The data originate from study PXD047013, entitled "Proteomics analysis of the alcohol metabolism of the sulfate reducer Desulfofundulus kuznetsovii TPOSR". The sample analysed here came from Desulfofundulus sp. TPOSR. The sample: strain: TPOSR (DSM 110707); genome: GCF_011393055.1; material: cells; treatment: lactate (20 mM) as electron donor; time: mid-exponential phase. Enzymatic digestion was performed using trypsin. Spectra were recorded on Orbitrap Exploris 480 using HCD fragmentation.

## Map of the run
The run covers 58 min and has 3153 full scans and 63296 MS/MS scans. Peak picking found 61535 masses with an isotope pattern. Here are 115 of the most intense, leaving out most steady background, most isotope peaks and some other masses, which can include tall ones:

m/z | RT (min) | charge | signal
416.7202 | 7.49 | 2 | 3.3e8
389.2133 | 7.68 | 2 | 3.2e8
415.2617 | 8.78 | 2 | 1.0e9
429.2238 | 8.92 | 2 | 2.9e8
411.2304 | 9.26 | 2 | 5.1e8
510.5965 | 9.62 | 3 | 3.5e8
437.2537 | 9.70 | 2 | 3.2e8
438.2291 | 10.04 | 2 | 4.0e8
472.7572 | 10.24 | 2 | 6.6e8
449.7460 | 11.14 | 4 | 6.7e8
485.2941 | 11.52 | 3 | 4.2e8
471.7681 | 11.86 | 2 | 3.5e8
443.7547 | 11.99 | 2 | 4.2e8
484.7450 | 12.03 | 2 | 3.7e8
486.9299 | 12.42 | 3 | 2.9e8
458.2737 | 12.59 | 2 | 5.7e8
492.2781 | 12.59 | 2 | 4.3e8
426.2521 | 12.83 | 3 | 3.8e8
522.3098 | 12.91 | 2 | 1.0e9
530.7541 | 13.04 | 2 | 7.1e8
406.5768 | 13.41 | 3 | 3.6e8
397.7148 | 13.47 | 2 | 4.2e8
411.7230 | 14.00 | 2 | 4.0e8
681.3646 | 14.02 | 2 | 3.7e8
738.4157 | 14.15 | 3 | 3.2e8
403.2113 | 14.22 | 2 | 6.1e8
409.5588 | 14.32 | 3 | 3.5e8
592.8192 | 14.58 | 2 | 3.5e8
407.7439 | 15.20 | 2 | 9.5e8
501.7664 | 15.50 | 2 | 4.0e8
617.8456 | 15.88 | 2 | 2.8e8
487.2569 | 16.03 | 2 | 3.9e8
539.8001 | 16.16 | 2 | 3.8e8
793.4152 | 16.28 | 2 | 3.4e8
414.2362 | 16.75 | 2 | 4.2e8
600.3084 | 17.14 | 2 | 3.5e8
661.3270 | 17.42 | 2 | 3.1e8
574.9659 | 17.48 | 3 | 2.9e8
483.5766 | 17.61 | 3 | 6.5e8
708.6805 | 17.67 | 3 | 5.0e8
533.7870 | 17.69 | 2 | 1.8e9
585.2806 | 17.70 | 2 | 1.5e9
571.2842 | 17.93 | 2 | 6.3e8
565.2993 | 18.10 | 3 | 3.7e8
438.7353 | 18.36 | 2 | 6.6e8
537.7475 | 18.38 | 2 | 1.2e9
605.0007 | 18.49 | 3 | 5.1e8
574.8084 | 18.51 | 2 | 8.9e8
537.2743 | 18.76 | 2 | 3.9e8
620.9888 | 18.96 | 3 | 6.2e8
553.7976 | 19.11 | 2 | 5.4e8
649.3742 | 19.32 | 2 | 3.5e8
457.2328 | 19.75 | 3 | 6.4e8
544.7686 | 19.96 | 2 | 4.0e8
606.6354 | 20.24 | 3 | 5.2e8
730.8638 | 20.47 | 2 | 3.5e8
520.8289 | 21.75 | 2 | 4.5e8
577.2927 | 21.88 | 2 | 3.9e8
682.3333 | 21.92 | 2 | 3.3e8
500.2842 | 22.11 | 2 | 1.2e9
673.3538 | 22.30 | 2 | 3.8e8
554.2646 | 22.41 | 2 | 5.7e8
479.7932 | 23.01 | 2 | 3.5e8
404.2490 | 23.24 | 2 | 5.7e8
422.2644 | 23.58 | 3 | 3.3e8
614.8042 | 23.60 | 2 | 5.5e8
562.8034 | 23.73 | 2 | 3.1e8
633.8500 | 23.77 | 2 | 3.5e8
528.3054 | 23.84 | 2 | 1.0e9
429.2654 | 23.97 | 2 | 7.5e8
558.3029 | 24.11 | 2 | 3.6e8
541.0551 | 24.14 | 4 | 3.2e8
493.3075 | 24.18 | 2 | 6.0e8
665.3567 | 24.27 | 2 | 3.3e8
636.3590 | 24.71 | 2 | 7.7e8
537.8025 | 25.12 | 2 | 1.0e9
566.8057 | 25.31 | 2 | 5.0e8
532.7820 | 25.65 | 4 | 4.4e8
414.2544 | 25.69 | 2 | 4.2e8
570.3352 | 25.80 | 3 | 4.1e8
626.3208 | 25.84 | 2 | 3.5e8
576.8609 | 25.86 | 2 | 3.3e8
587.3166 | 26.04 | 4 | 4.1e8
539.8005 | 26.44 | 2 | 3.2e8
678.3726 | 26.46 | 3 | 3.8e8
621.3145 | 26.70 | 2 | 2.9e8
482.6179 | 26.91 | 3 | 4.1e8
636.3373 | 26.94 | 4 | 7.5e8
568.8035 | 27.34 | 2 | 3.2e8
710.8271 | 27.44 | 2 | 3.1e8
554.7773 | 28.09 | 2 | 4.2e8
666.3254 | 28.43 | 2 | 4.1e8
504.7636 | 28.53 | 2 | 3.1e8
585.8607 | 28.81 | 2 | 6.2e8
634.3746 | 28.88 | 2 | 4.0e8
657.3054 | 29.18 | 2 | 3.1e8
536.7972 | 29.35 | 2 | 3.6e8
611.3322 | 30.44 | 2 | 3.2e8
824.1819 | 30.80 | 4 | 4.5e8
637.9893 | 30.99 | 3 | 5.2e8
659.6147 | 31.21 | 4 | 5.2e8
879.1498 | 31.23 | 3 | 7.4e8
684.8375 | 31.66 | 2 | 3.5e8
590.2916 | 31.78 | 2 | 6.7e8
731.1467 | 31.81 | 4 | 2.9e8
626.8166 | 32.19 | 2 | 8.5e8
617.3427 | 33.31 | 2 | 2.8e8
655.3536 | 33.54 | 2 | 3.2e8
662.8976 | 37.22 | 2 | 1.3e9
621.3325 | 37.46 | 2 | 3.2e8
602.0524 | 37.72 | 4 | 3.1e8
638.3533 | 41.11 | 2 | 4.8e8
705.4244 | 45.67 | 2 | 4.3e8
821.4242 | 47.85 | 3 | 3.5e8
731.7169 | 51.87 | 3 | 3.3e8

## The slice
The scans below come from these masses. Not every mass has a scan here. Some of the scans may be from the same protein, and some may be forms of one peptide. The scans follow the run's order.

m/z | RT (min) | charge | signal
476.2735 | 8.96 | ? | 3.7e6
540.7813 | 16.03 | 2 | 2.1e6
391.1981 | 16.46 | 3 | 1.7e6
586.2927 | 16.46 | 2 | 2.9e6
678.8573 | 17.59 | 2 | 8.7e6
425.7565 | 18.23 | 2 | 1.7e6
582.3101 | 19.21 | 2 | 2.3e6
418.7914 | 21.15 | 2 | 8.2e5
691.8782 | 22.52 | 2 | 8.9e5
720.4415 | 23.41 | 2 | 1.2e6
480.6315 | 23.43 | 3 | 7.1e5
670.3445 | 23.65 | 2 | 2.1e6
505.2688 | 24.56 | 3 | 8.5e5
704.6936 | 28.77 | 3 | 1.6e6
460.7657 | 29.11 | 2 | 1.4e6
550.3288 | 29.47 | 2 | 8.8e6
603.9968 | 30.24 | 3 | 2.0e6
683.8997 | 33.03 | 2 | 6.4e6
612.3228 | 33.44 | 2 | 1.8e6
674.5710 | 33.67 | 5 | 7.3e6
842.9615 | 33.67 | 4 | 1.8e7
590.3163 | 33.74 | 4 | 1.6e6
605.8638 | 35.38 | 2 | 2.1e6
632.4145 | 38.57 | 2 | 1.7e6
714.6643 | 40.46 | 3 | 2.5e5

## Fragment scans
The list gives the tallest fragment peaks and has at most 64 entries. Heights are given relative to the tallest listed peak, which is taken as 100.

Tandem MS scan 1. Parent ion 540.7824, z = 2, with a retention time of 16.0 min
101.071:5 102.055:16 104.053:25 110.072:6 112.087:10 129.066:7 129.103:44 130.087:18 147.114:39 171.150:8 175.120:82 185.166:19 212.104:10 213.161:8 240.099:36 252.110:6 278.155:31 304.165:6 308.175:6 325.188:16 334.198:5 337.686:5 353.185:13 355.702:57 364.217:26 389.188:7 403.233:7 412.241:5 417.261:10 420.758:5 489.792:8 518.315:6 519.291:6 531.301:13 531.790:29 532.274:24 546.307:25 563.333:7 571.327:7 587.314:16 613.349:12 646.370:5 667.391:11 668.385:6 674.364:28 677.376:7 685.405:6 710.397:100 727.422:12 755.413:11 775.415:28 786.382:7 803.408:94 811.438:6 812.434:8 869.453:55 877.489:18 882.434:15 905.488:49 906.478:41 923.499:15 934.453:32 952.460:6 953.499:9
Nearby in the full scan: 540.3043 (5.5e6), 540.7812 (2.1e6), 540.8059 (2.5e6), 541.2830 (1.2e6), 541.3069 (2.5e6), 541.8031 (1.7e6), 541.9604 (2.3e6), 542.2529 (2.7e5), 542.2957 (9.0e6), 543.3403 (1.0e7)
Ions assigned:
imm(Q) 101.071
imm(E) 102.055
imm(M) 104.053
imm(R-NH3) 112.087
y1-H2O 129.103
y1-NH3 130.087
y1 147.114
y2 278.155
b5(2+) 337.686
y3-H2O 389.188
b3 417.261
precursor-NH3(2+) 532.274
b4 546.307
a5 646.370
b5 674.364
a6 775.415
b6-NH3 786.382
b6 803.408
b7 934.453
ID: RFLEQEMK
Assignment confidence: high, 99%
Other contenders: n/a
From: Phosphoenolpyruvate-protein phosphotransferase (SAMN02745219_02478, A0A1M6J0X3, Desulfofundulus thermosubterraneus)

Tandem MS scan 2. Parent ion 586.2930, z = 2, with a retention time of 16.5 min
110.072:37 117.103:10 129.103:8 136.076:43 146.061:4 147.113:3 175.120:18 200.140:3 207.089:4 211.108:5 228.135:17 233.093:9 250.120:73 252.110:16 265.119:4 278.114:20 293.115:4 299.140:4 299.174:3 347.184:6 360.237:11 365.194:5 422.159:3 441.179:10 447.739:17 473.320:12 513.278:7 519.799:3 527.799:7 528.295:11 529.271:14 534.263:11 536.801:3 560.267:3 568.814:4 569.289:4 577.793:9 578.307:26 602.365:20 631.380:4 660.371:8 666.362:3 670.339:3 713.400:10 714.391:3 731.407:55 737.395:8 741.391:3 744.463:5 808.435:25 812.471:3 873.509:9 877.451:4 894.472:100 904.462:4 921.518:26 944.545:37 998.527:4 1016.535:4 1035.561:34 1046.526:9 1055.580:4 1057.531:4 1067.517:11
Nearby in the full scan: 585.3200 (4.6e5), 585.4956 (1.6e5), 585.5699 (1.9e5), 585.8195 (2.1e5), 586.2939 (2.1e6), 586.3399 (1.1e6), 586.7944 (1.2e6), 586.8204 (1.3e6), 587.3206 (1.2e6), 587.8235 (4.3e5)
Ions assigned:
imm(Y) 136.076
y1 175.120
a2 250.120
int. YE-CO 265.119
b2 278.114
int. YE 293.115
y3 360.237
int. YEE 422.159
b3 441.179
y7(2+) 447.739
y4 473.320
y8(2+) 529.271
y5 602.365
y6-H2O 713.400
y6 731.407
y7-NH3 877.451
y7 894.472
y8 1057.531
ID: NYYEEIGKR
Assignment confidence: high, 99%
Other contenders: n/a
From: Repressor LexA (SAMN02745219_02861, A0A1M6KEX5, Desulfofundulus thermosubterraneus)

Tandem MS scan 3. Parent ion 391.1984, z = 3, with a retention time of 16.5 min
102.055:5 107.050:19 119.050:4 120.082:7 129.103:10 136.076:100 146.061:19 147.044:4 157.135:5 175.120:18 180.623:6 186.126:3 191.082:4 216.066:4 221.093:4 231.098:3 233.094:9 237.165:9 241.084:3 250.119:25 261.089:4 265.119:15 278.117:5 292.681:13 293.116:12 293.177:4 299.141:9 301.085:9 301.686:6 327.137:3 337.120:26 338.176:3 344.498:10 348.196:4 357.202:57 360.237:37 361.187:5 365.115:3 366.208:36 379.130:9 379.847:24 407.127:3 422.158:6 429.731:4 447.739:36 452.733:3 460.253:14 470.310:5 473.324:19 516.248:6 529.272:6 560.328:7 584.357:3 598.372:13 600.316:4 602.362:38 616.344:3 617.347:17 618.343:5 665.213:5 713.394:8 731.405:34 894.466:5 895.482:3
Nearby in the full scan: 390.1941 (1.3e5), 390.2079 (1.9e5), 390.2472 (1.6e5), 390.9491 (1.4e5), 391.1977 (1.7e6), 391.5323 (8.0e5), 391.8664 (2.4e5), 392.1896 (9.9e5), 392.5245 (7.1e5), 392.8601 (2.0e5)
Same neutral mass as scan 2, in a different charge state and at about the same time. Shared peaks include scan 2's y1, y3, y4, y5, y6, y7, y7(2+) and y8(2+).
Ions assigned:
imm(E) 102.055
imm(Y) 136.076
y1 175.120
y3(2+) 180.623
int. GK 186.126
y4(2+) 237.165
a2 250.119
b2-NH3 261.089
int. YE-CO 265.119
b2 278.117
y5-H2O(2+) 292.681
int. YE 293.116
y5-NH3(2+) 293.177
int. YY-CO 299.141
y5(2+) 301.686
int. YY 327.137
y6-H2O(2+) 357.202
y3 360.237
y6(2+) 366.208
int. YEE 422.158
y7(2+) 447.739
y4 473.324
y8(2+) 529.272
y5-H2O 584.357
y5 602.362
y6-H2O 713.394
y6 731.405
y7 894.466
ID: NYYEEIGKR
Assignment confidence: high, 99%
Other contenders: n/a
From: Repressor LexA (SAMN02745219_02861, A0A1M6KEX5, Desulfofundulus thermosubterraneus)

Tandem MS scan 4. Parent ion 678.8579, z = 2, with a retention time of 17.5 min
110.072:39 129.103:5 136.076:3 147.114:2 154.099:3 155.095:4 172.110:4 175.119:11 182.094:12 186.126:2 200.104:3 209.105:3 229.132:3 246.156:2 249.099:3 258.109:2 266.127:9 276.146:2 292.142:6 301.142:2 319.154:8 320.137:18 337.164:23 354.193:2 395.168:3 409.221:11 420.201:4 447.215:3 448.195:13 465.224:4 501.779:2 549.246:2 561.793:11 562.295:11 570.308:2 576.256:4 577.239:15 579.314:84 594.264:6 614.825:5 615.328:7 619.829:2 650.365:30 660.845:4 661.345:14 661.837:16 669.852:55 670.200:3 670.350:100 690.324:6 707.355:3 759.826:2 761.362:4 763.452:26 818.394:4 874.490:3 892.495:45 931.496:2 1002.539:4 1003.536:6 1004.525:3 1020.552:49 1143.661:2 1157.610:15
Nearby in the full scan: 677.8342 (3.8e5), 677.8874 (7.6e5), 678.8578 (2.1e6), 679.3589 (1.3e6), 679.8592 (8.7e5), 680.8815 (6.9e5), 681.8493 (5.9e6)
Ions assigned:
imm(H) 110.072
imm(Y) 136.076
a2 172.110
y1 175.119
b2-H2O 182.094
b2 200.104
int. AH 209.105
y2-NH3 229.132
y2 246.156
int. QE 258.109
int. HQ 266.127
b3-H2O 319.154
b3-NH3 320.137
b3 337.164
int. HQE 395.168
y3 409.221
b4-H2O 447.215
b4-NH3 448.195
b4 465.224
y9-H2O(2+) 501.779
y5-NH3 562.295
y10-H2O(2+) 570.308
b5-H2O 576.256
b5-NH3 577.239
b5 594.264
y11(2+) 614.825
y11(2+)+i 615.328
y6 650.365
precursor-H2O(2+) 669.852
precursor-NH3(2+) 670.350
b6-NH3 690.324
b6 707.355
b7-NH3 761.362
y7 763.452
b8-NH3 818.394
y8-H2O 874.490
y8 892.495
y9-H2O 1002.539
y9-NH3 1003.536
y9 1020.552
y10 1157.610
ID: QAHQELAGIYAR
Assignment confidence: high, 99%
Other contenders: n/a
From: Phosphoenolpyruvate-protein phosphotransferase (SAMN02745219_02478, A0A1M6J0X3, Desulfofundulus thermosubterraneus)

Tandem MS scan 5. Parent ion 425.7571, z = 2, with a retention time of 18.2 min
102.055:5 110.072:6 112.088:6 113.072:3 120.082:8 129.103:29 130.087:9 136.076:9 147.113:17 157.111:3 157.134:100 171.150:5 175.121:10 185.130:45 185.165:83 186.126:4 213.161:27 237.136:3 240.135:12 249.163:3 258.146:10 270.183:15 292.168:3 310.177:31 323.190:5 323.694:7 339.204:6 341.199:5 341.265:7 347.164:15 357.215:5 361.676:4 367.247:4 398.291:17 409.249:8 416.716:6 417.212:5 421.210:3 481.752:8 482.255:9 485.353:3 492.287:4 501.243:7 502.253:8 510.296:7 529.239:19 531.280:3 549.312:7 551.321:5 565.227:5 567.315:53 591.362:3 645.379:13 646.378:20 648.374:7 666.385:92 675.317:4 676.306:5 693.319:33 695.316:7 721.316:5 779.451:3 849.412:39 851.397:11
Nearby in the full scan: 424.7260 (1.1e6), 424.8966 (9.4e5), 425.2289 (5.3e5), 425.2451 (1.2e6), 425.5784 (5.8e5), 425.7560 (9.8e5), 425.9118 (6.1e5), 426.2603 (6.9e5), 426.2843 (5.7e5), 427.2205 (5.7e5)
Ions assigned:
y1-H2O 129.103
y1-NH3 130.087
imm(Y) 136.076
y1 147.113
a2 157.134
b2 185.130
int. LV-CO 185.165
int. LV 213.161
int. VGT-H2O 240.135
int. VGT 258.146
int. LVG 270.183
y2-H2O 292.168
y2 310.177
int. VGTV 357.215
y3 409.249
int. GTVY 421.210
y4-H2O 492.287
y4 510.296
y5-H2O 549.312
y5 567.315
y6-H2O 648.374
y6 666.385
ID: ALVGTVYK
Assignment confidence: high, 99%
Other contenders: n/a
From: tRNA 2-selenouridine synthase (SAMN02745219_00338, A0A1M6B7S0, Desulfofundulus thermosubterraneus)

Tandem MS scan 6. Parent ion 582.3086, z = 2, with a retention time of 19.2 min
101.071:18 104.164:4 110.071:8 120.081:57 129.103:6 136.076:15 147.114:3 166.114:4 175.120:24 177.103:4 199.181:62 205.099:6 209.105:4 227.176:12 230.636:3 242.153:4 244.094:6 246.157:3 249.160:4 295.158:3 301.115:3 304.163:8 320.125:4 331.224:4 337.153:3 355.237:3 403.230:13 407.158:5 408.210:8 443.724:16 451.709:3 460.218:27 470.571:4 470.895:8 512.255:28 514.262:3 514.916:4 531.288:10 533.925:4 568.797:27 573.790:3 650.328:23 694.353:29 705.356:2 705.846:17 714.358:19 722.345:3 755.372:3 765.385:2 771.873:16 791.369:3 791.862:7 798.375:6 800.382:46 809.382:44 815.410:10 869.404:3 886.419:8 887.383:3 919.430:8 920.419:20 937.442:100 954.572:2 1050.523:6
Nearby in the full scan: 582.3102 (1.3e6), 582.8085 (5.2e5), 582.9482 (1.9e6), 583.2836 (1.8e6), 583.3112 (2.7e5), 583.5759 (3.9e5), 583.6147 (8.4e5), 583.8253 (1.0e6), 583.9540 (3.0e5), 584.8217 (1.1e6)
Ions assigned:
imm(Q) 101.071
imm(Y) 136.076
y1 175.120
a2 199.181
b2 227.176
int. IQ 242.153
int. QD 244.094
y2 304.163
b3 355.237
y3 403.230
int. QDY 407.158
y7-H2O(2+) 460.218
y4-NH3 514.262
y4 531.288
precursor-NH3(2+) 573.790
y5 694.353
y6-H2O 791.369
y6 809.382
y7-H2O 919.430
y7-NH3 920.419
y7 937.442
y8 1050.523
ID: LIQDYQVER
Assignment confidence: high, 99%
Other contenders: n/a
From: Putative pre-16S rRNA nuclease (SAMN02745219_02279, A0A1M6ICR1, Desulfofundulus thermosubterraneus)

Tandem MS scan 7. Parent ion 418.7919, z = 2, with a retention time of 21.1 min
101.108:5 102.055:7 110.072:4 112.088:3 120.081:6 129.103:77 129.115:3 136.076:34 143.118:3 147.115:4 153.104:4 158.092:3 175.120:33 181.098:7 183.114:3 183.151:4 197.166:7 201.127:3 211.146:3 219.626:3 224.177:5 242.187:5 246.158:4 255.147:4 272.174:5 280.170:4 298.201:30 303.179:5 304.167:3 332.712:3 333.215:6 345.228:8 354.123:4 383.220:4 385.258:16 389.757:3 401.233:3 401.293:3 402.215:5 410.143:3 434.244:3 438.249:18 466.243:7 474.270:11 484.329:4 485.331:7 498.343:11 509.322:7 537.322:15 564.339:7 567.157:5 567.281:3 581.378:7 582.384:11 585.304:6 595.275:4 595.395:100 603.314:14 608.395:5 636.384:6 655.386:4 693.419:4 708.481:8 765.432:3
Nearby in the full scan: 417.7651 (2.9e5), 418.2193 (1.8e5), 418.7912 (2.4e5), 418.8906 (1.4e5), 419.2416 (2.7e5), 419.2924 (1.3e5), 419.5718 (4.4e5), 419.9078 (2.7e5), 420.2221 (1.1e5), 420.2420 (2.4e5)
Ions assigned:
a1 101.108
imm(R-NH3) 112.088
imm(R) 129.115
y1-NH3 158.092
y1 175.120
b2-H2O 224.177
b2 242.187
y2-NH3 255.147
y2 272.174
y5(2+) 298.201
y3 385.258
y4 498.343
y5 595.395
y6 708.481
ID: KLPLLPR
Assignment confidence: high, 98%
Other contenders: n/a
From: Exodeoxyribonuclease 7 large subunit (xseA, A0A1M6I5I7, Desulfofundulus thermosubterraneus)

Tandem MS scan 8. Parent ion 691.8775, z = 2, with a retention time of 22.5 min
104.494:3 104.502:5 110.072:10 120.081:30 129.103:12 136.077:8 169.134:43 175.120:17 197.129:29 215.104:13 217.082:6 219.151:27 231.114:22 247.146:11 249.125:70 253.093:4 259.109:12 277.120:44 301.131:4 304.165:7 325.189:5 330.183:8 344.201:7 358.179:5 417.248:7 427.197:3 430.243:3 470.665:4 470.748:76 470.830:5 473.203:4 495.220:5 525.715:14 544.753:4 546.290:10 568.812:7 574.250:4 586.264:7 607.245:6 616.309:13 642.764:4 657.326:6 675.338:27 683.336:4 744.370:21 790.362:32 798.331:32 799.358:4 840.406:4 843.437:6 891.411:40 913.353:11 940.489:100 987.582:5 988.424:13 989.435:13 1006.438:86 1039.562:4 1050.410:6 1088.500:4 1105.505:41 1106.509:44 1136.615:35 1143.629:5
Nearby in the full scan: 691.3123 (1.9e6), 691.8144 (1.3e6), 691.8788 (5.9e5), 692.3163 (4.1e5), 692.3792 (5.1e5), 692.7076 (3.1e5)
Ions assigned:
imm(F) 120.081
y1 175.120
a2 219.151
b2 247.146
int. PVQ 325.189
b3 344.201
y4 430.243
y9(2+) 470.748
y11(2+) 568.812
y6 616.309
y7 744.370
y8 843.437
y9 940.489
y10 1039.562
y11 1136.615
ID: FVPVPVQGESAPR
Assignment confidence: high, 99%
Other contenders: n/a
From: Exodeoxyribonuclease 7 large subunit (xseA, A0A1M6I5I7, Desulfofundulus thermosubterraneus)

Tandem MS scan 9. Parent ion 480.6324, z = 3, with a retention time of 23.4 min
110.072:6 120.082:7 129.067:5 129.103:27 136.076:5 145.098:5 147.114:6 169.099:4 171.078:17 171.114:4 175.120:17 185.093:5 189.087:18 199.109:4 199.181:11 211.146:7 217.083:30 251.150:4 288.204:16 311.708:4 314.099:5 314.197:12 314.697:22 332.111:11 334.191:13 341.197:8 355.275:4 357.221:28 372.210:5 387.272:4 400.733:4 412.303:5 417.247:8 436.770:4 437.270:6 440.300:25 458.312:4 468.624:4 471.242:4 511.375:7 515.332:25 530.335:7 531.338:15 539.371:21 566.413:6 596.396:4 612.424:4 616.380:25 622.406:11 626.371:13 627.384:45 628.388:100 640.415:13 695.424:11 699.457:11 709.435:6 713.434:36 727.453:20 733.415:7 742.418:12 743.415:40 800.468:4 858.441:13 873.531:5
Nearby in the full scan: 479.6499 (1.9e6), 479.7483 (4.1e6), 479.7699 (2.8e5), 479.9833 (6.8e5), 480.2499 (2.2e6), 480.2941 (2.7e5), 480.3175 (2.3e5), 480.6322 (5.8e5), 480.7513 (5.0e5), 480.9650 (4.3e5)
Ions assigned:
y1 175.120
y2 288.204
b6-H2O(2+) 311.708
y7(2+) 357.221
y3 387.272
y8(2+) 400.733
a4 412.303
b4 440.300
y4 458.312
a5 511.375
y5 515.332
b5 539.371
a6 612.424
y6 616.380
b6-H2O 622.406
b6 640.415
y7-H2O 695.424
a7 699.457
b7-H2O 709.435
y7 713.434
b7 727.453
y8 800.468
ID: RIGIVTSPTGAVLR
Assignment confidence: high, 99%
Other contenders: n/a
From: Exodeoxyribonuclease 7 large subunit (xseA, A0A1M6I5I7, Desulfofundulus thermosubterraneus)
Likely also present: TDDPLEIR [z=2] - b2 217.083, b3 332.111, y3 417.247, y4 530.335, y5 627.384, y6 742.418

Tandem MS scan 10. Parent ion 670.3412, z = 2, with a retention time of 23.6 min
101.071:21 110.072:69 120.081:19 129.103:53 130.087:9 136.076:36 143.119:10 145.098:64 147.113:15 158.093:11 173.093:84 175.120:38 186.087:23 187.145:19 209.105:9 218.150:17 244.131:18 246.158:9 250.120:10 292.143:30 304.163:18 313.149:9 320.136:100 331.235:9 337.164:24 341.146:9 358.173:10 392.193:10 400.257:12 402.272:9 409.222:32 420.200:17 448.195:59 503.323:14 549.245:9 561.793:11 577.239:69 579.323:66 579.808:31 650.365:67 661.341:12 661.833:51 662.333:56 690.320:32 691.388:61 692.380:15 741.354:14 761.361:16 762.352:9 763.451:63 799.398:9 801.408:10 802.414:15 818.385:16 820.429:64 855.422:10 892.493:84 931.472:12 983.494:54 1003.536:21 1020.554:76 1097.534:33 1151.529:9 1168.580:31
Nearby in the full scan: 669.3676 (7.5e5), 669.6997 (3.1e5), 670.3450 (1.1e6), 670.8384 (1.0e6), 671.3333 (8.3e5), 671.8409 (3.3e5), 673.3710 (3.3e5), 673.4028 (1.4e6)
Relative to scan 4, this peptide measures about 17.03 Da lighter. The peaks in common include scan 4's y1, y2, y3, y6, y7, y8 and y9. Moved by the same mass: scan 4's b3 to 320.136, b4 to 448.195, b5 to 577.239, b6 to 690.320.
Ions assigned:
imm(Q) 101.071
imm(H) 110.072
imm(Y) 136.076
y1-NH3 158.093
y1 175.120
int. AH 209.105
y2 246.158
a3 292.143
b3 320.136
int. AHQ 337.164
y3-NH3 392.193
y3 409.222
a4 420.200
b4 448.195
a5 549.245
b5 577.239
y5 579.323
y6 650.365
precursor-H2O(2+) 661.341
precursor-NH3(2+) 661.833
a6 662.333
b6 690.320
b7 761.361
y7 763.451
b8 818.385
y8 892.493
b9 931.472
y9-NH3 1003.536
y9 1020.554
ID: [Gln->pyro-Glu]-QAHQELAGIYAR
Assignment confidence: fairly high, 90%
Other contenders: n/a
From: Phosphoenolpyruvate-protein phosphotransferase (SAMN02745219_02478, A0A1M6J0X3, Desulfofundulus thermosubterraneus)

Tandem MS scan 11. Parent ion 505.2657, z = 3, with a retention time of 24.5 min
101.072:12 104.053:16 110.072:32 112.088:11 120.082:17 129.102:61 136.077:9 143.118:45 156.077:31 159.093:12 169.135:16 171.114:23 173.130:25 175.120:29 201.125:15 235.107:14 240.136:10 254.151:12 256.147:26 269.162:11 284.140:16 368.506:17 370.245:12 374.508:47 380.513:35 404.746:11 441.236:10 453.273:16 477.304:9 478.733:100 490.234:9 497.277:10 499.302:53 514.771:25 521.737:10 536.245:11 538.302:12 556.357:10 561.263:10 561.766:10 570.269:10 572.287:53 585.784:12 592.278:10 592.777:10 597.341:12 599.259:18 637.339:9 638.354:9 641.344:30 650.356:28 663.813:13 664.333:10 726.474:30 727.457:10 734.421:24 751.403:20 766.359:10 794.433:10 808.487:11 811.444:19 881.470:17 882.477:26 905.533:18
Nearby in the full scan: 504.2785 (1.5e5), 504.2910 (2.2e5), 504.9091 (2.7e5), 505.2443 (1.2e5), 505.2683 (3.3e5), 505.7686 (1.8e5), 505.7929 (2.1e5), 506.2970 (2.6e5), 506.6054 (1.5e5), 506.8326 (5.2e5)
Ions assigned:
imm(Q) 101.072
imm(H) 110.072
imm(R-NH3) 112.088
imm(F) 120.082
a2 143.118
b2 171.114
y1 175.120
b3-H2O 254.151
y8(2+) 441.236
y4 499.302
y9(2+) 514.771
y10(2+) 572.287
y7 794.433
y8 881.470
ID: GLTVDFSGTHPQVR
Assignment confidence: high, 99%
Other contenders: n/a
From: N-methylhydantoinase B (SAMN02745219_00377, A0A1M6BBF4, Desulfofundulus thermosubterraneus)

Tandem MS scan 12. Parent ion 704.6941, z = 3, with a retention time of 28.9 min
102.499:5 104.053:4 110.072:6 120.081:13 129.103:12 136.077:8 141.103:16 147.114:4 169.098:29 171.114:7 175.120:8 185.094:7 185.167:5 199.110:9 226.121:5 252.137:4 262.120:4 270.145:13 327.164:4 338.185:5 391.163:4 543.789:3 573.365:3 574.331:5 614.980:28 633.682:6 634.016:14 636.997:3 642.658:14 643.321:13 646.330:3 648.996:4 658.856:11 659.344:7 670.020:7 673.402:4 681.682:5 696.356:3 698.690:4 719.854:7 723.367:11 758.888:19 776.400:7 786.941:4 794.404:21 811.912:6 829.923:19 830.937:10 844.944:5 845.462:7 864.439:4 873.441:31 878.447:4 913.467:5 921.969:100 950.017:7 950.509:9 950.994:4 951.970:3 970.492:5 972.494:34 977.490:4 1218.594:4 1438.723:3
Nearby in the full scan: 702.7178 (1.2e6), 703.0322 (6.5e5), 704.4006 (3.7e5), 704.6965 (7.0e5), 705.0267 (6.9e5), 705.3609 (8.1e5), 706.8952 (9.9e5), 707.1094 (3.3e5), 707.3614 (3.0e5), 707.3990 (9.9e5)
Ions assigned:
imm(M) 104.053
a2 141.103
b2 169.098
int. PT-CO 171.114
y1 175.120
int. PS 185.094
int. PT 199.110
b3-H2O 252.137
b3 270.145
y9(2+) 543.789
y17(3+) 614.980
precursor-H2O(3+) 698.690
y12(2+) 723.367
y13(2+) 758.888
y14(2+) 794.404
y15(2+) 829.923
y16-H2O(2+) 864.439
y16(2+) 873.441
y17(2+) 921.969
y18(2+) 972.494
ID: APTPSAAAEMVVPVREEMAR
Assignment confidence: high, 99%
Other contenders: n/a
From: Exodeoxyribonuclease 7 large subunit (xseA, A0A1M6I5I7, Desulfofundulus thermosubterraneus)

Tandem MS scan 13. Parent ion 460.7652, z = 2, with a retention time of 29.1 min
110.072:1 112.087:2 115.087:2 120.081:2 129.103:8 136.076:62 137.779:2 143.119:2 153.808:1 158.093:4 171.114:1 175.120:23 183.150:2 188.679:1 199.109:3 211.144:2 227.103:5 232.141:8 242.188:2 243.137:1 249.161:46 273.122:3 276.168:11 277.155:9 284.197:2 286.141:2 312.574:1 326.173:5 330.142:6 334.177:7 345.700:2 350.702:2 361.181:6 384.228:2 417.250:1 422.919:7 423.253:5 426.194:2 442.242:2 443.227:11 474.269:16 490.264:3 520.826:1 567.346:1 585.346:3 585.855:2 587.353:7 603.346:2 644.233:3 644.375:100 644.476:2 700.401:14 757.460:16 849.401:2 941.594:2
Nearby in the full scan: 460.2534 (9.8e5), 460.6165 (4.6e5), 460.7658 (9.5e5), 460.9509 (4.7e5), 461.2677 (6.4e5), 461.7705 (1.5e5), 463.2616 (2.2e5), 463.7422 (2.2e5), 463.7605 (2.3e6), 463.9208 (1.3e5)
Ions assigned:
imm(R-NH3) 112.087
imm(Y) 136.076
int. LG-CO 143.119
y1-NH3 158.093
int. LG 171.114
y1 175.120
y2 232.141
int. LE 243.137
a2 249.161
b2 277.155
int. LGL 284.197
b3 334.177
y3 361.181
y4 474.269
y5 587.353
y6 644.375
y7 757.460
ID: YLGLLEGR
Assignment confidence: high, 99%
Other contenders: n/a
From: Exodeoxyribonuclease 7 large subunit (xseA, A0A1M6I5I7, Desulfofundulus thermosubterraneus)

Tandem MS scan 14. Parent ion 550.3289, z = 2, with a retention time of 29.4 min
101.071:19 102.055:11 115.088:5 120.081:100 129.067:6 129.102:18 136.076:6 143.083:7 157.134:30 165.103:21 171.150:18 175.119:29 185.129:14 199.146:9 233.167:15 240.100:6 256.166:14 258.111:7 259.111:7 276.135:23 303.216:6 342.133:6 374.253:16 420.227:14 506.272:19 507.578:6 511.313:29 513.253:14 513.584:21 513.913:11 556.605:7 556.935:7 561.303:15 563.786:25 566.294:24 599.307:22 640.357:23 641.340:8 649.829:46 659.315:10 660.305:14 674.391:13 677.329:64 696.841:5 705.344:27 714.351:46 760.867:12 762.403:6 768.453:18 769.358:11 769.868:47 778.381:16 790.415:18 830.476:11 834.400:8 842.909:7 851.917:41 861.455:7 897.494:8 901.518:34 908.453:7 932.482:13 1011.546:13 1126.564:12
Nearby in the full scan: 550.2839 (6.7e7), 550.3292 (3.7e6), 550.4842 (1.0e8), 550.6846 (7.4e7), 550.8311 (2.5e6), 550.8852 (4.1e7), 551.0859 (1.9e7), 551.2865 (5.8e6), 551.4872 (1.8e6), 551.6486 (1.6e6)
Ions assigned:
imm(E) 102.055
a2 171.150
y1 175.119
b2 199.146
y5 561.303
y6 674.391
y8 830.476
y9 901.518
ID: VVAGVLGELSR
Assignment confidence: fairly high, 90%
Other contenders: n/a
From: Methionine aminopeptidase (map, A0A1M6G9T3, Desulfofundulus thermosubterraneus)
Likely also present: KAGYEQIAAIFQETADNEKEHAKR [z=5] - y2 303.216, y3 374.253, b4 420.227, y4 511.313, y5 640.357, b6 677.329, y6 768.453, b7 790.415, b8 861.455, y7 897.494, y8 1011.546, y9 1126.564

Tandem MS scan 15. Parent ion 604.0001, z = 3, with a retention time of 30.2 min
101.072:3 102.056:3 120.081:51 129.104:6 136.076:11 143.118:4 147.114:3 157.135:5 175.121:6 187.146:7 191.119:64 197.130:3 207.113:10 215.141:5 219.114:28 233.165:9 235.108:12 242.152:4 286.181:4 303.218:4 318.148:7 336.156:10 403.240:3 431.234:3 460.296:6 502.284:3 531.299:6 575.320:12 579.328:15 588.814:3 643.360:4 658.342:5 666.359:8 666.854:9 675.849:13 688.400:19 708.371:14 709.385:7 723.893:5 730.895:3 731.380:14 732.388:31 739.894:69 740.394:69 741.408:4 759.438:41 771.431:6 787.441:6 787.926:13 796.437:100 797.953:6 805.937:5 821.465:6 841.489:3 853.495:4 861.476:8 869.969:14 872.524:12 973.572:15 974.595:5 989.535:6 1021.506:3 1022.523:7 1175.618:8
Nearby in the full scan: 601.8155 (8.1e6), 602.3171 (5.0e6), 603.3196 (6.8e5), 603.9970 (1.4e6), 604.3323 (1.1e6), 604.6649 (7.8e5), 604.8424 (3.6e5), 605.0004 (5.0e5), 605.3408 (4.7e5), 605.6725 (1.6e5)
Ions assigned:
imm(Q) 101.072
imm(E) 102.056
imm(F) 120.081
y1-H2O 129.104
y1 147.114
a2 191.119
b2 219.114
int. QL 242.152
y2 303.218
b7(2+) 431.234
y4 579.328
y10(2+) 666.359
y5 708.371
y11-H2O(2+) 730.895
y11-NH3(2+) 731.380
y11(2+) 739.894
y11(2+)+i 740.394
y12-H2O(2+) 787.441
y12-NH3(2+) 787.926
y12(2+) 796.437
y6 821.465
b7 861.476
y13(2+) 869.969
b8 989.535
y9 1175.618
ID: AFIFRPEQLEFERK
Assignment confidence: fairly high, 90%
Other contenders: n/a
From: Phosphoenolpyruvate-protein phosphotransferase (SAMN02745219_02478, A0A1M6J0X3, Desulfofundulus thermosubterraneus)
Likely also present: YATIAIDIATR [z=2] - y1 175.121, b2 235.108, b3 336.156, y5 575.320, y6 688.400, y7 759.438, y8 872.524, y9 973.572

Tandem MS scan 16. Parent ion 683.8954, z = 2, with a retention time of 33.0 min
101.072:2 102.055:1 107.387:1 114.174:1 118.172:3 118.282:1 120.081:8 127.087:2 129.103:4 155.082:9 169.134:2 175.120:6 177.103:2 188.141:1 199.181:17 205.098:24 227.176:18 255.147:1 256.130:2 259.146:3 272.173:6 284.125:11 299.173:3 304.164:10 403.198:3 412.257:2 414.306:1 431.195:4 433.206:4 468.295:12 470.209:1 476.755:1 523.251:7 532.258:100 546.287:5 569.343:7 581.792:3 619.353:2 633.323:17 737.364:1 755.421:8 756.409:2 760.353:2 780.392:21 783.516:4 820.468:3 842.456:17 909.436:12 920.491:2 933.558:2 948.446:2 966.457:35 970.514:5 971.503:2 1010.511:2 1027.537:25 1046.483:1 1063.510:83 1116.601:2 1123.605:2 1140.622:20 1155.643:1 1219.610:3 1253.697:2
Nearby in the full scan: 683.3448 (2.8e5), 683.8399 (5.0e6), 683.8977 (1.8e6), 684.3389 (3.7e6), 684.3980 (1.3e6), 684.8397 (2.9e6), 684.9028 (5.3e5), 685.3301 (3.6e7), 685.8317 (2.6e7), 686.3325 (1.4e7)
Ions assigned:
imm(Q) 101.072
y1 175.120
a2 199.181
b2 227.176
y2-NH3 255.147
y2 272.173
int. LGQ 299.173
int. LLGQ 412.257
y4 468.295
y8-H2O(2+) 476.755
y5 569.343
y6 755.421
y7 842.456
y8 970.514
y9-NH3 1010.511
y9 1027.537
y10 1140.622
y11 1253.697
ID: ILLGQSWTPVPR
Assignment confidence: fairly high, 90%
Other contenders: n/a
From: Phosphoenolpyruvate-protein phosphotransferase (SAMN02745219_02478, A0A1M6J0X3, Desulfofundulus thermosubterraneus)

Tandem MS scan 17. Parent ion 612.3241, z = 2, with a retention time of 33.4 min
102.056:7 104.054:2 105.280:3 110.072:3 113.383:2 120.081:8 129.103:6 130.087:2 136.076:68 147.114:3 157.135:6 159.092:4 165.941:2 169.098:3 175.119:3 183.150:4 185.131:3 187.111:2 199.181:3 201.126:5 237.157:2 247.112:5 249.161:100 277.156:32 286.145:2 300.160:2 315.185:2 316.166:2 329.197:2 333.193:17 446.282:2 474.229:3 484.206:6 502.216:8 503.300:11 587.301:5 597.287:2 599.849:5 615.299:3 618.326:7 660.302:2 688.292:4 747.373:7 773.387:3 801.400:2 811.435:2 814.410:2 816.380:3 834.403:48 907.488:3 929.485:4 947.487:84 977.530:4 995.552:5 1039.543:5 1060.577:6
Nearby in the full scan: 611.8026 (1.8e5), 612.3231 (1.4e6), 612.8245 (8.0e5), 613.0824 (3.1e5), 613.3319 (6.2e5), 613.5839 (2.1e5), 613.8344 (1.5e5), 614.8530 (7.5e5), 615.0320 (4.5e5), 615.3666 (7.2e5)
Ions assigned:
imm(E) 102.056
y1-H2O 129.103
y1-NH3 130.087
imm(Y) 136.076
y1 147.114
imm(W) 159.092
int. IS 201.126
a2 249.161
b2 277.156
y2-H2O 315.185
y2-NH3 316.166
y2 333.193
y3 446.282
y4 503.300
y5 618.326
y6 747.373
y7 834.403
y8-H2O 929.485
y8 947.487
y9 1060.577
ID: YIISEDGLWK
Assignment confidence: high, 99%
Other contenders: n/a
From: Repressor LexA (SAMN02745219_02861, A0A1M6KEX5, Desulfofundulus thermosubterraneus)

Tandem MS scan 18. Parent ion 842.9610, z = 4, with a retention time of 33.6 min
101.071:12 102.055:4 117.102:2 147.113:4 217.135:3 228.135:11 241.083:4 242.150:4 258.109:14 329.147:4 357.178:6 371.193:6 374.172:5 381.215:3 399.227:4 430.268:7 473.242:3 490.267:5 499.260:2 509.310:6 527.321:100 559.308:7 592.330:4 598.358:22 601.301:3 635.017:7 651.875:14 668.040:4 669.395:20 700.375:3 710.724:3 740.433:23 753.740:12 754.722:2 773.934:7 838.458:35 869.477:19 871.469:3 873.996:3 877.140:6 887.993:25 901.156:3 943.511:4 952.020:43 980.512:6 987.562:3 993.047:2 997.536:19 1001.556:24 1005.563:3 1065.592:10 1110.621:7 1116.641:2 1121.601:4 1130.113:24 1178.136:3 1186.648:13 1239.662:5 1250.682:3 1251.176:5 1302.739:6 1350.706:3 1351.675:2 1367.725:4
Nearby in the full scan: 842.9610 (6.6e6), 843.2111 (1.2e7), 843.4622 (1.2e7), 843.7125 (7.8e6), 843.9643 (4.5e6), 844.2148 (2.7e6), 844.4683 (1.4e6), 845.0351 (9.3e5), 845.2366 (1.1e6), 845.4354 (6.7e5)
Ions assigned:
imm(Q) 101.071
imm(E) 102.055
y1 147.113
int. VQ 228.135
int. IQ 242.150
int. QE 258.109
int. QEA 329.147
int. EVQ 357.178
int. QEI 371.193
int. EPF 374.172
int. PPSV 381.215
y4 430.268
int. PFEV 473.242
y10-H2O(2+) 490.267
y5-H2O 509.310
y5 527.321
b14(3+) 559.308
b15(3+) 592.330
y6 598.358
int. PFEVQ 601.301
b16(3+) 635.017
b11(2+) 651.875
b17(3+) 668.040
y7 669.395
b18(3+) 710.724
y8 740.433
b19(3+) 753.740
b13(2+) 773.934
b14(2+) 838.458
y9 869.477
b22(3+) 877.140
b15(2+) 887.993
b16-NH3(2+) 943.511
b16(2+) 952.020
b17-NH3(2+) 993.047
y10 997.536
b17(2+) 1001.556
b18(2+) 1065.592
y11 1110.621
b19-NH3(2+) 1121.601
b19(2+) 1130.113
b20-NH3(2+) 1178.136
b20(2+) 1186.648
y12 1239.662
b21(2+) 1250.682
b21(2+)+i 1251.176
b11 1302.739
y13 1367.725
ID: MRKFKVLVNGEPFEVQVQEIQEAAAPPSVK
Assignment confidence: high, 99%
Other contenders: n/a
From: Glutaconyl-CoA decarboxylase (SAMN02745219_00415, A0A1M6BJZ0, Desulfofundulus thermosubterraneus)

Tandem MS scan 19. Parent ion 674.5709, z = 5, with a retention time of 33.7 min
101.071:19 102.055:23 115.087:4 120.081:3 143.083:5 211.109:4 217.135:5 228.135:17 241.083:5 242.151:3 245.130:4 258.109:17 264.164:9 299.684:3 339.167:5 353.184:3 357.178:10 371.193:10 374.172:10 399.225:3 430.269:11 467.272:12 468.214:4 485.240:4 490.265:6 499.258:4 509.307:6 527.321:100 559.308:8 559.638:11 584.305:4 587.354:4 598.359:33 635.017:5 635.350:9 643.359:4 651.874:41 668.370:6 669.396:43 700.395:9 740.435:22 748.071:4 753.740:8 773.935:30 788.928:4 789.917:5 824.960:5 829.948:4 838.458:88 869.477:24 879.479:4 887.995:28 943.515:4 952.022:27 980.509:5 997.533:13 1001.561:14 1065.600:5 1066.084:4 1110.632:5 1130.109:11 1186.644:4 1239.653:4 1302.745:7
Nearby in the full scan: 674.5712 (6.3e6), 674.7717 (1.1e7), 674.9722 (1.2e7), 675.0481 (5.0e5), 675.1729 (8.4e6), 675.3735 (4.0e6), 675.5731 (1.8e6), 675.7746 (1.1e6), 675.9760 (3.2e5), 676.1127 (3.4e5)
Same neutral mass as scan 18, in a different charge state and at about the same time. Shared peaks include scan 18's y5, y6, y7, y8, y9, y10, y11 and y12.
Ions assigned:
imm(Q) 101.071
imm(E) 102.055
int. AA-CO 115.087
imm(F) 120.081
int. AA 143.083
int. PF-CO 217.135
int. VQ 228.135
int. IQ 242.151
int. PF 245.130
int. QE 258.109
y5(2+) 264.164
y6(2+) 299.684
int. EVQ-H2O 339.167
int. APPS 353.184
int. EVQ 357.178
int. QEI 371.193
int. EPF 374.172
y4 430.269
b12(3+) 467.272
int. QVQE 485.240
y10-H2O(2+) 490.265
int. QEIQ 499.258
y5-H2O 509.307
y5 527.321
b14(3+) 559.308
b14(3+)+i 559.638
b10(2+) 587.354
y6 598.359
b16(3+) 635.017
b16(3+)+i 635.350
b11-NH3(2+) 643.359
b11(2+) 651.874
y7 669.396
b12(2+) 700.395
y8 740.435
b19(3+) 753.740
b13(2+) 773.935
y15-H2O(2+) 788.928
b14-NH3(2+) 829.948
b14(2+) 838.458
y9 869.477
b15-NH3(2+) 879.479
b15(2+) 887.995
b16-NH3(2+) 943.515
b16(2+) 952.022
y10 997.533
b17(2+) 1001.561
y11 1110.632
b19(2+) 1130.109
b20(2+) 1186.644
y12 1239.653
b11 1302.745
ID: MRKFKVLVNGEPFEVQVQEIQEAAAPPSVK
Assignment confidence: high, 99%
Other contenders: n/a
From: Glutaconyl-CoA decarboxylase (SAMN02745219_00415, A0A1M6BJZ0, Desulfofundulus thermosubterraneus)

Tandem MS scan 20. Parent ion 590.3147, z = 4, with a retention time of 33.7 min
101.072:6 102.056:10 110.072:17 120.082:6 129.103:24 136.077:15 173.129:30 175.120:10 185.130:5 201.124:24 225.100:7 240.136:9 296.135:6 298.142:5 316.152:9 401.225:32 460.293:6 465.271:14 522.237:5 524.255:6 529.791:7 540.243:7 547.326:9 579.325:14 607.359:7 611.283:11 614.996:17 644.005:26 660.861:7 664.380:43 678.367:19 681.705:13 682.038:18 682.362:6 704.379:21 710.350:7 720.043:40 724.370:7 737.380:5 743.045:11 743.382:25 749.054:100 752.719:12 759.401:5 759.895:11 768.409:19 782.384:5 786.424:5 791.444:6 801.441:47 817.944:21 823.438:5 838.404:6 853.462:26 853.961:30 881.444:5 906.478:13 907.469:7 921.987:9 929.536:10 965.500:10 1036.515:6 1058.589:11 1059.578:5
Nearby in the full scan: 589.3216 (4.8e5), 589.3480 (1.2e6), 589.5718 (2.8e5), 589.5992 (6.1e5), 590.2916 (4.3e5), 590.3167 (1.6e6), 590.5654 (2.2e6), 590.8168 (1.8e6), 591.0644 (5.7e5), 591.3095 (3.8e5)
Ions assigned:
imm(Q) 101.072
imm(E) 102.056
imm(H) 110.072
imm(F) 120.082
imm(Y) 136.077
a2 173.129
y1 175.120
b2 201.124
int. SH 225.100
int. SHA 296.135
b3-H2O 298.142
b3 316.152
y7(2+) 401.225
y4 460.293
y8(2+) 465.271
y9(2+) 529.791
y10(2+) 579.325
y5 607.359
y16(3+) 614.996
y17(3+) 644.005
y11(2+) 660.861
y6 664.380
y18(3+) 681.705
y18(3+)+i 682.038
y12(2+) 704.379
y19(3+) 720.043
b7 724.370
y20(3+) 749.054
y13-H2O(2+) 759.401
y13-NH3(2+) 759.895
y13(2+) 768.409
y7 801.441
y14(2+) 817.944
b8 823.438
y15(2+) 853.462
y15(2+)+i 853.961
y16(2+) 921.987
y8 929.536
y17(2+) 965.500
y9 1058.589
ID: LSDISHAVQSYVEKHGFSVVR
Assignment confidence: high, 99%
Other contenders: n/a
From: Methionine aminopeptidase (map, A0A1M6G9T3, Desulfofundulus thermosubterraneus)

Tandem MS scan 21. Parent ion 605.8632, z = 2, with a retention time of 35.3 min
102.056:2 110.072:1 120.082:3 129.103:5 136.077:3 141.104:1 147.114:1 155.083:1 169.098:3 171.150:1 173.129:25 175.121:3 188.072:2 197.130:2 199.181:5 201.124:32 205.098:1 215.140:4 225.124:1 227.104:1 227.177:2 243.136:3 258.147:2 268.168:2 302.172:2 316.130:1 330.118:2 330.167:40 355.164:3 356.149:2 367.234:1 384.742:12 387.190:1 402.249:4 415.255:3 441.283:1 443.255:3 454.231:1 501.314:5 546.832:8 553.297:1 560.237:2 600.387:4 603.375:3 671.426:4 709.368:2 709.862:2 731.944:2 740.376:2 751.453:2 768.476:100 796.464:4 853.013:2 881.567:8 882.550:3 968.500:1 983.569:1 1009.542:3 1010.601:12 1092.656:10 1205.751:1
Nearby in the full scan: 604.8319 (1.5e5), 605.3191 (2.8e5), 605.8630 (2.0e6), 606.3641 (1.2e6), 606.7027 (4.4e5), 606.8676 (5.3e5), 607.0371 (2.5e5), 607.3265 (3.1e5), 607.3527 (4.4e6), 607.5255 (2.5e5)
Ions assigned:
imm(E) 102.056
int. PA-CO 141.104
int. PA 169.098
a2 173.129
y1 175.121
b2 201.124
int. LE-CO 215.140
int. LE-H2O 225.124
int. LE 243.136
int. PAV 268.168
a3 302.172
b3 330.167
int. PAVV 367.234
y8(2+) 384.742
y4 402.249
a4 415.255
y9(2+) 441.283
b4 443.255
y5 501.314
y6 600.387
y7 671.426
y8-NH3 751.453
y8 768.476
y9 881.567
y10 1010.601
ID: SLEIPAVVGLGR
Assignment confidence: high, 99%
Other contenders: n/a
From: Phosphoenolpyruvate-protein phosphotransferase (SAMN02745219_02478, A0A1M6J0X3, Desulfofundulus thermosubterraneus)

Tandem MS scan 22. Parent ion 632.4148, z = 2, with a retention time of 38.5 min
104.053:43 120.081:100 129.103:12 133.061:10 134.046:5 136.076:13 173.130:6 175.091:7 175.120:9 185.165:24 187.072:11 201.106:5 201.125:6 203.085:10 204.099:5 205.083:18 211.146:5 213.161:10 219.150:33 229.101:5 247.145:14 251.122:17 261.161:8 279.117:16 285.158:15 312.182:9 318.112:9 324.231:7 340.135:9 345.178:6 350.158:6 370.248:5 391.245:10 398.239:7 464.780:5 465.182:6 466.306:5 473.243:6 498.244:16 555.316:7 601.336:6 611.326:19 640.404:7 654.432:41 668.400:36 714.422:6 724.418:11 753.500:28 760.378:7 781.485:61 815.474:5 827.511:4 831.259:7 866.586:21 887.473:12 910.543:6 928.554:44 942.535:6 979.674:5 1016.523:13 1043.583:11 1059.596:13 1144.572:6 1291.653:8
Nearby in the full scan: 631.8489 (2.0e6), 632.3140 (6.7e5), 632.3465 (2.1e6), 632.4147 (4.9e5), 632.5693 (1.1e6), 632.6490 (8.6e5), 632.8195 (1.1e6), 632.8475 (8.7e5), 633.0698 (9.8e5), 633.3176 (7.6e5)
Ions assigned:
y1 175.120
b3 285.158
y3-NH3 370.248
b4 398.239
y6 654.432
y7 753.500
y8 866.586
y9 979.674
ID: LGNLLVPAVVLR
Assignment confidence: fairly high, 90%
Other contenders: n/a
From: tRNA 2-selenouridine synthase (SAMN02745219_00338, A0A1M6B7S0, Desulfofundulus thermosubterraneus)

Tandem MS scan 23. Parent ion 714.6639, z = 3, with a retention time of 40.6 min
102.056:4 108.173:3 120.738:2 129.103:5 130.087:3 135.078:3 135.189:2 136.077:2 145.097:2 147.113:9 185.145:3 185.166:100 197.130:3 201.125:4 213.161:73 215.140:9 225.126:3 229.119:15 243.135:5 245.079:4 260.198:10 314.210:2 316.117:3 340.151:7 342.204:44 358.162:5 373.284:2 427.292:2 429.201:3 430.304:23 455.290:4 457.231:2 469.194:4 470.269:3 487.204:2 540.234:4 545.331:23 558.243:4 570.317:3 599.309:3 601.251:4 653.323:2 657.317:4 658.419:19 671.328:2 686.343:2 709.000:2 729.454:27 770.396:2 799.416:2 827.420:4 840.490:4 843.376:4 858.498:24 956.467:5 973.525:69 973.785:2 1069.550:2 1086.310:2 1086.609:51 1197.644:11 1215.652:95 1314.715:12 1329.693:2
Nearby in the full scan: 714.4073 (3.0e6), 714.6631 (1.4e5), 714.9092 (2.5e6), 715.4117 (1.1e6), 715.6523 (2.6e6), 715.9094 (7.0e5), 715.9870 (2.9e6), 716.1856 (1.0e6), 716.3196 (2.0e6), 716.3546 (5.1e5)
Ions assigned: no assignments
ID: unknown

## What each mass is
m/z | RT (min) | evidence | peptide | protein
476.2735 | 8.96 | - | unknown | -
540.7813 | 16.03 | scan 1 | RFLEQEMK | Phosphoenolpyruvate-protein phosphotransferase (A0A1M6J0X3)
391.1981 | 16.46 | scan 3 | NYYEEIGKR | Repressor LexA (A0A1M6KEX5)
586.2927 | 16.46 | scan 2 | NYYEEIGKR | Repressor LexA (A0A1M6KEX5)
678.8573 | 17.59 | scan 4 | QAHQELAGIYAR | Phosphoenolpyruvate-protein phosphotransferase (A0A1M6J0X3)
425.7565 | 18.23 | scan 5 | ALVGTVYK | tRNA 2-selenouridine synthase (A0A1M6B7S0)
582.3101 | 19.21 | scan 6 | LIQDYQVER | Putative pre-16S rRNA nuclease (A0A1M6ICR1)
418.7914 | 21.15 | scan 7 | KLPLLPR | xseA
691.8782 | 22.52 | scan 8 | FVPVPVQGESAPR | xseA
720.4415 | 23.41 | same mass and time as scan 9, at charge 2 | RIGIVTSPTGAVLR | xseA
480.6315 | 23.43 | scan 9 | RIGIVTSPTGAVLR | xseA
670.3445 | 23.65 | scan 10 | [Gln->pyro-Glu]-QAHQELAGIYAR | Phosphoenolpyruvate-protein phosphotransferase (A0A1M6J0X3)
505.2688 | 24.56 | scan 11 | GLTVDFSGTHPQVR | N-methylhydantoinase B (A0A1M6BBF4)
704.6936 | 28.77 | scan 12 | APTPSAAAEMVVPVREEMAR | xseA
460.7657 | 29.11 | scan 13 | YLGLLEGR | xseA
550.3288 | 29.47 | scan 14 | VVAGVLGELSR | map
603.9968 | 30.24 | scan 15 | AFIFRPEQLEFERK | Phosphoenolpyruvate-protein phosphotransferase (A0A1M6J0X3)
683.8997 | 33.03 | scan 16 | ILLGQSWTPVPR | Phosphoenolpyruvate-protein phosphotransferase (A0A1M6J0X3)
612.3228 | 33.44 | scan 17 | YIISEDGLWK | Repressor LexA (A0A1M6KEX5)
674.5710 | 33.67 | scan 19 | MRKFKVLVNGEPFEVQVQEIQEAAAPPSVK | Glutaconyl-CoA decarboxylase (A0A1M6BJZ0)
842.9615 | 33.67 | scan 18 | MRKFKVLVNGEPFEVQVQEIQEAAAPPSVK | Glutaconyl-CoA decarboxylase (A0A1M6BJZ0)
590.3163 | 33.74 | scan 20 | LSDISHAVQSYVEKHGFSVVR | map
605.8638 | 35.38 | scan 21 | SLEIPAVVGLGR | Phosphoenolpyruvate-protein phosphotransferase (A0A1M6J0X3)
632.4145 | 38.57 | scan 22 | LGNLLVPAVVLR | tRNA 2-selenouridine synthase (A0A1M6B7S0)
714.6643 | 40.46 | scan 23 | unknown | -

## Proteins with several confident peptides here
- Scans 1, 4, 10, 15, 16 and 21: 5 peptides of Phosphoenolpyruvate-protein phosphotransferase (SAMN02745219_02478, A0A1M6J0X3, Desulfofundulus thermosubterraneus). These scans cover residues 16-29, 49-60, 139-150, 195-206 and 562-569 of its 575 residues.
- Scans 2, 3 and 17: 2 peptides of Repressor LexA (SAMN02745219_02861, A0A1M6KEX5, Desulfofundulus thermosubterraneus). These scans cover residues 3-11 and 173-182 of its 270 residues.
- Scans 5 and 22: 2 peptides of tRNA 2-selenouridine synthase (SAMN02745219_00338, A0A1M6B7S0, Desulfofundulus thermosubterraneus). These scans cover residues 47-54 and 220-231 of its 376 residues.
- Scans 7, 8, 9, 12 and 13: 5 peptides of Exodeoxyribonuclease 7 large subunit (xseA, A0A1M6I5I7, Desulfofundulus thermosubterraneus). These scans cover residues 131-151, 168-180 and 250-277 of its 402 residues.
- Scans 14 and 20: 2 peptides of Methionine aminopeptidase (map, A0A1M6G9T3, Desulfofundulus thermosubterraneus). These scans cover residues 19-29 and 143-163 of its 248 residues.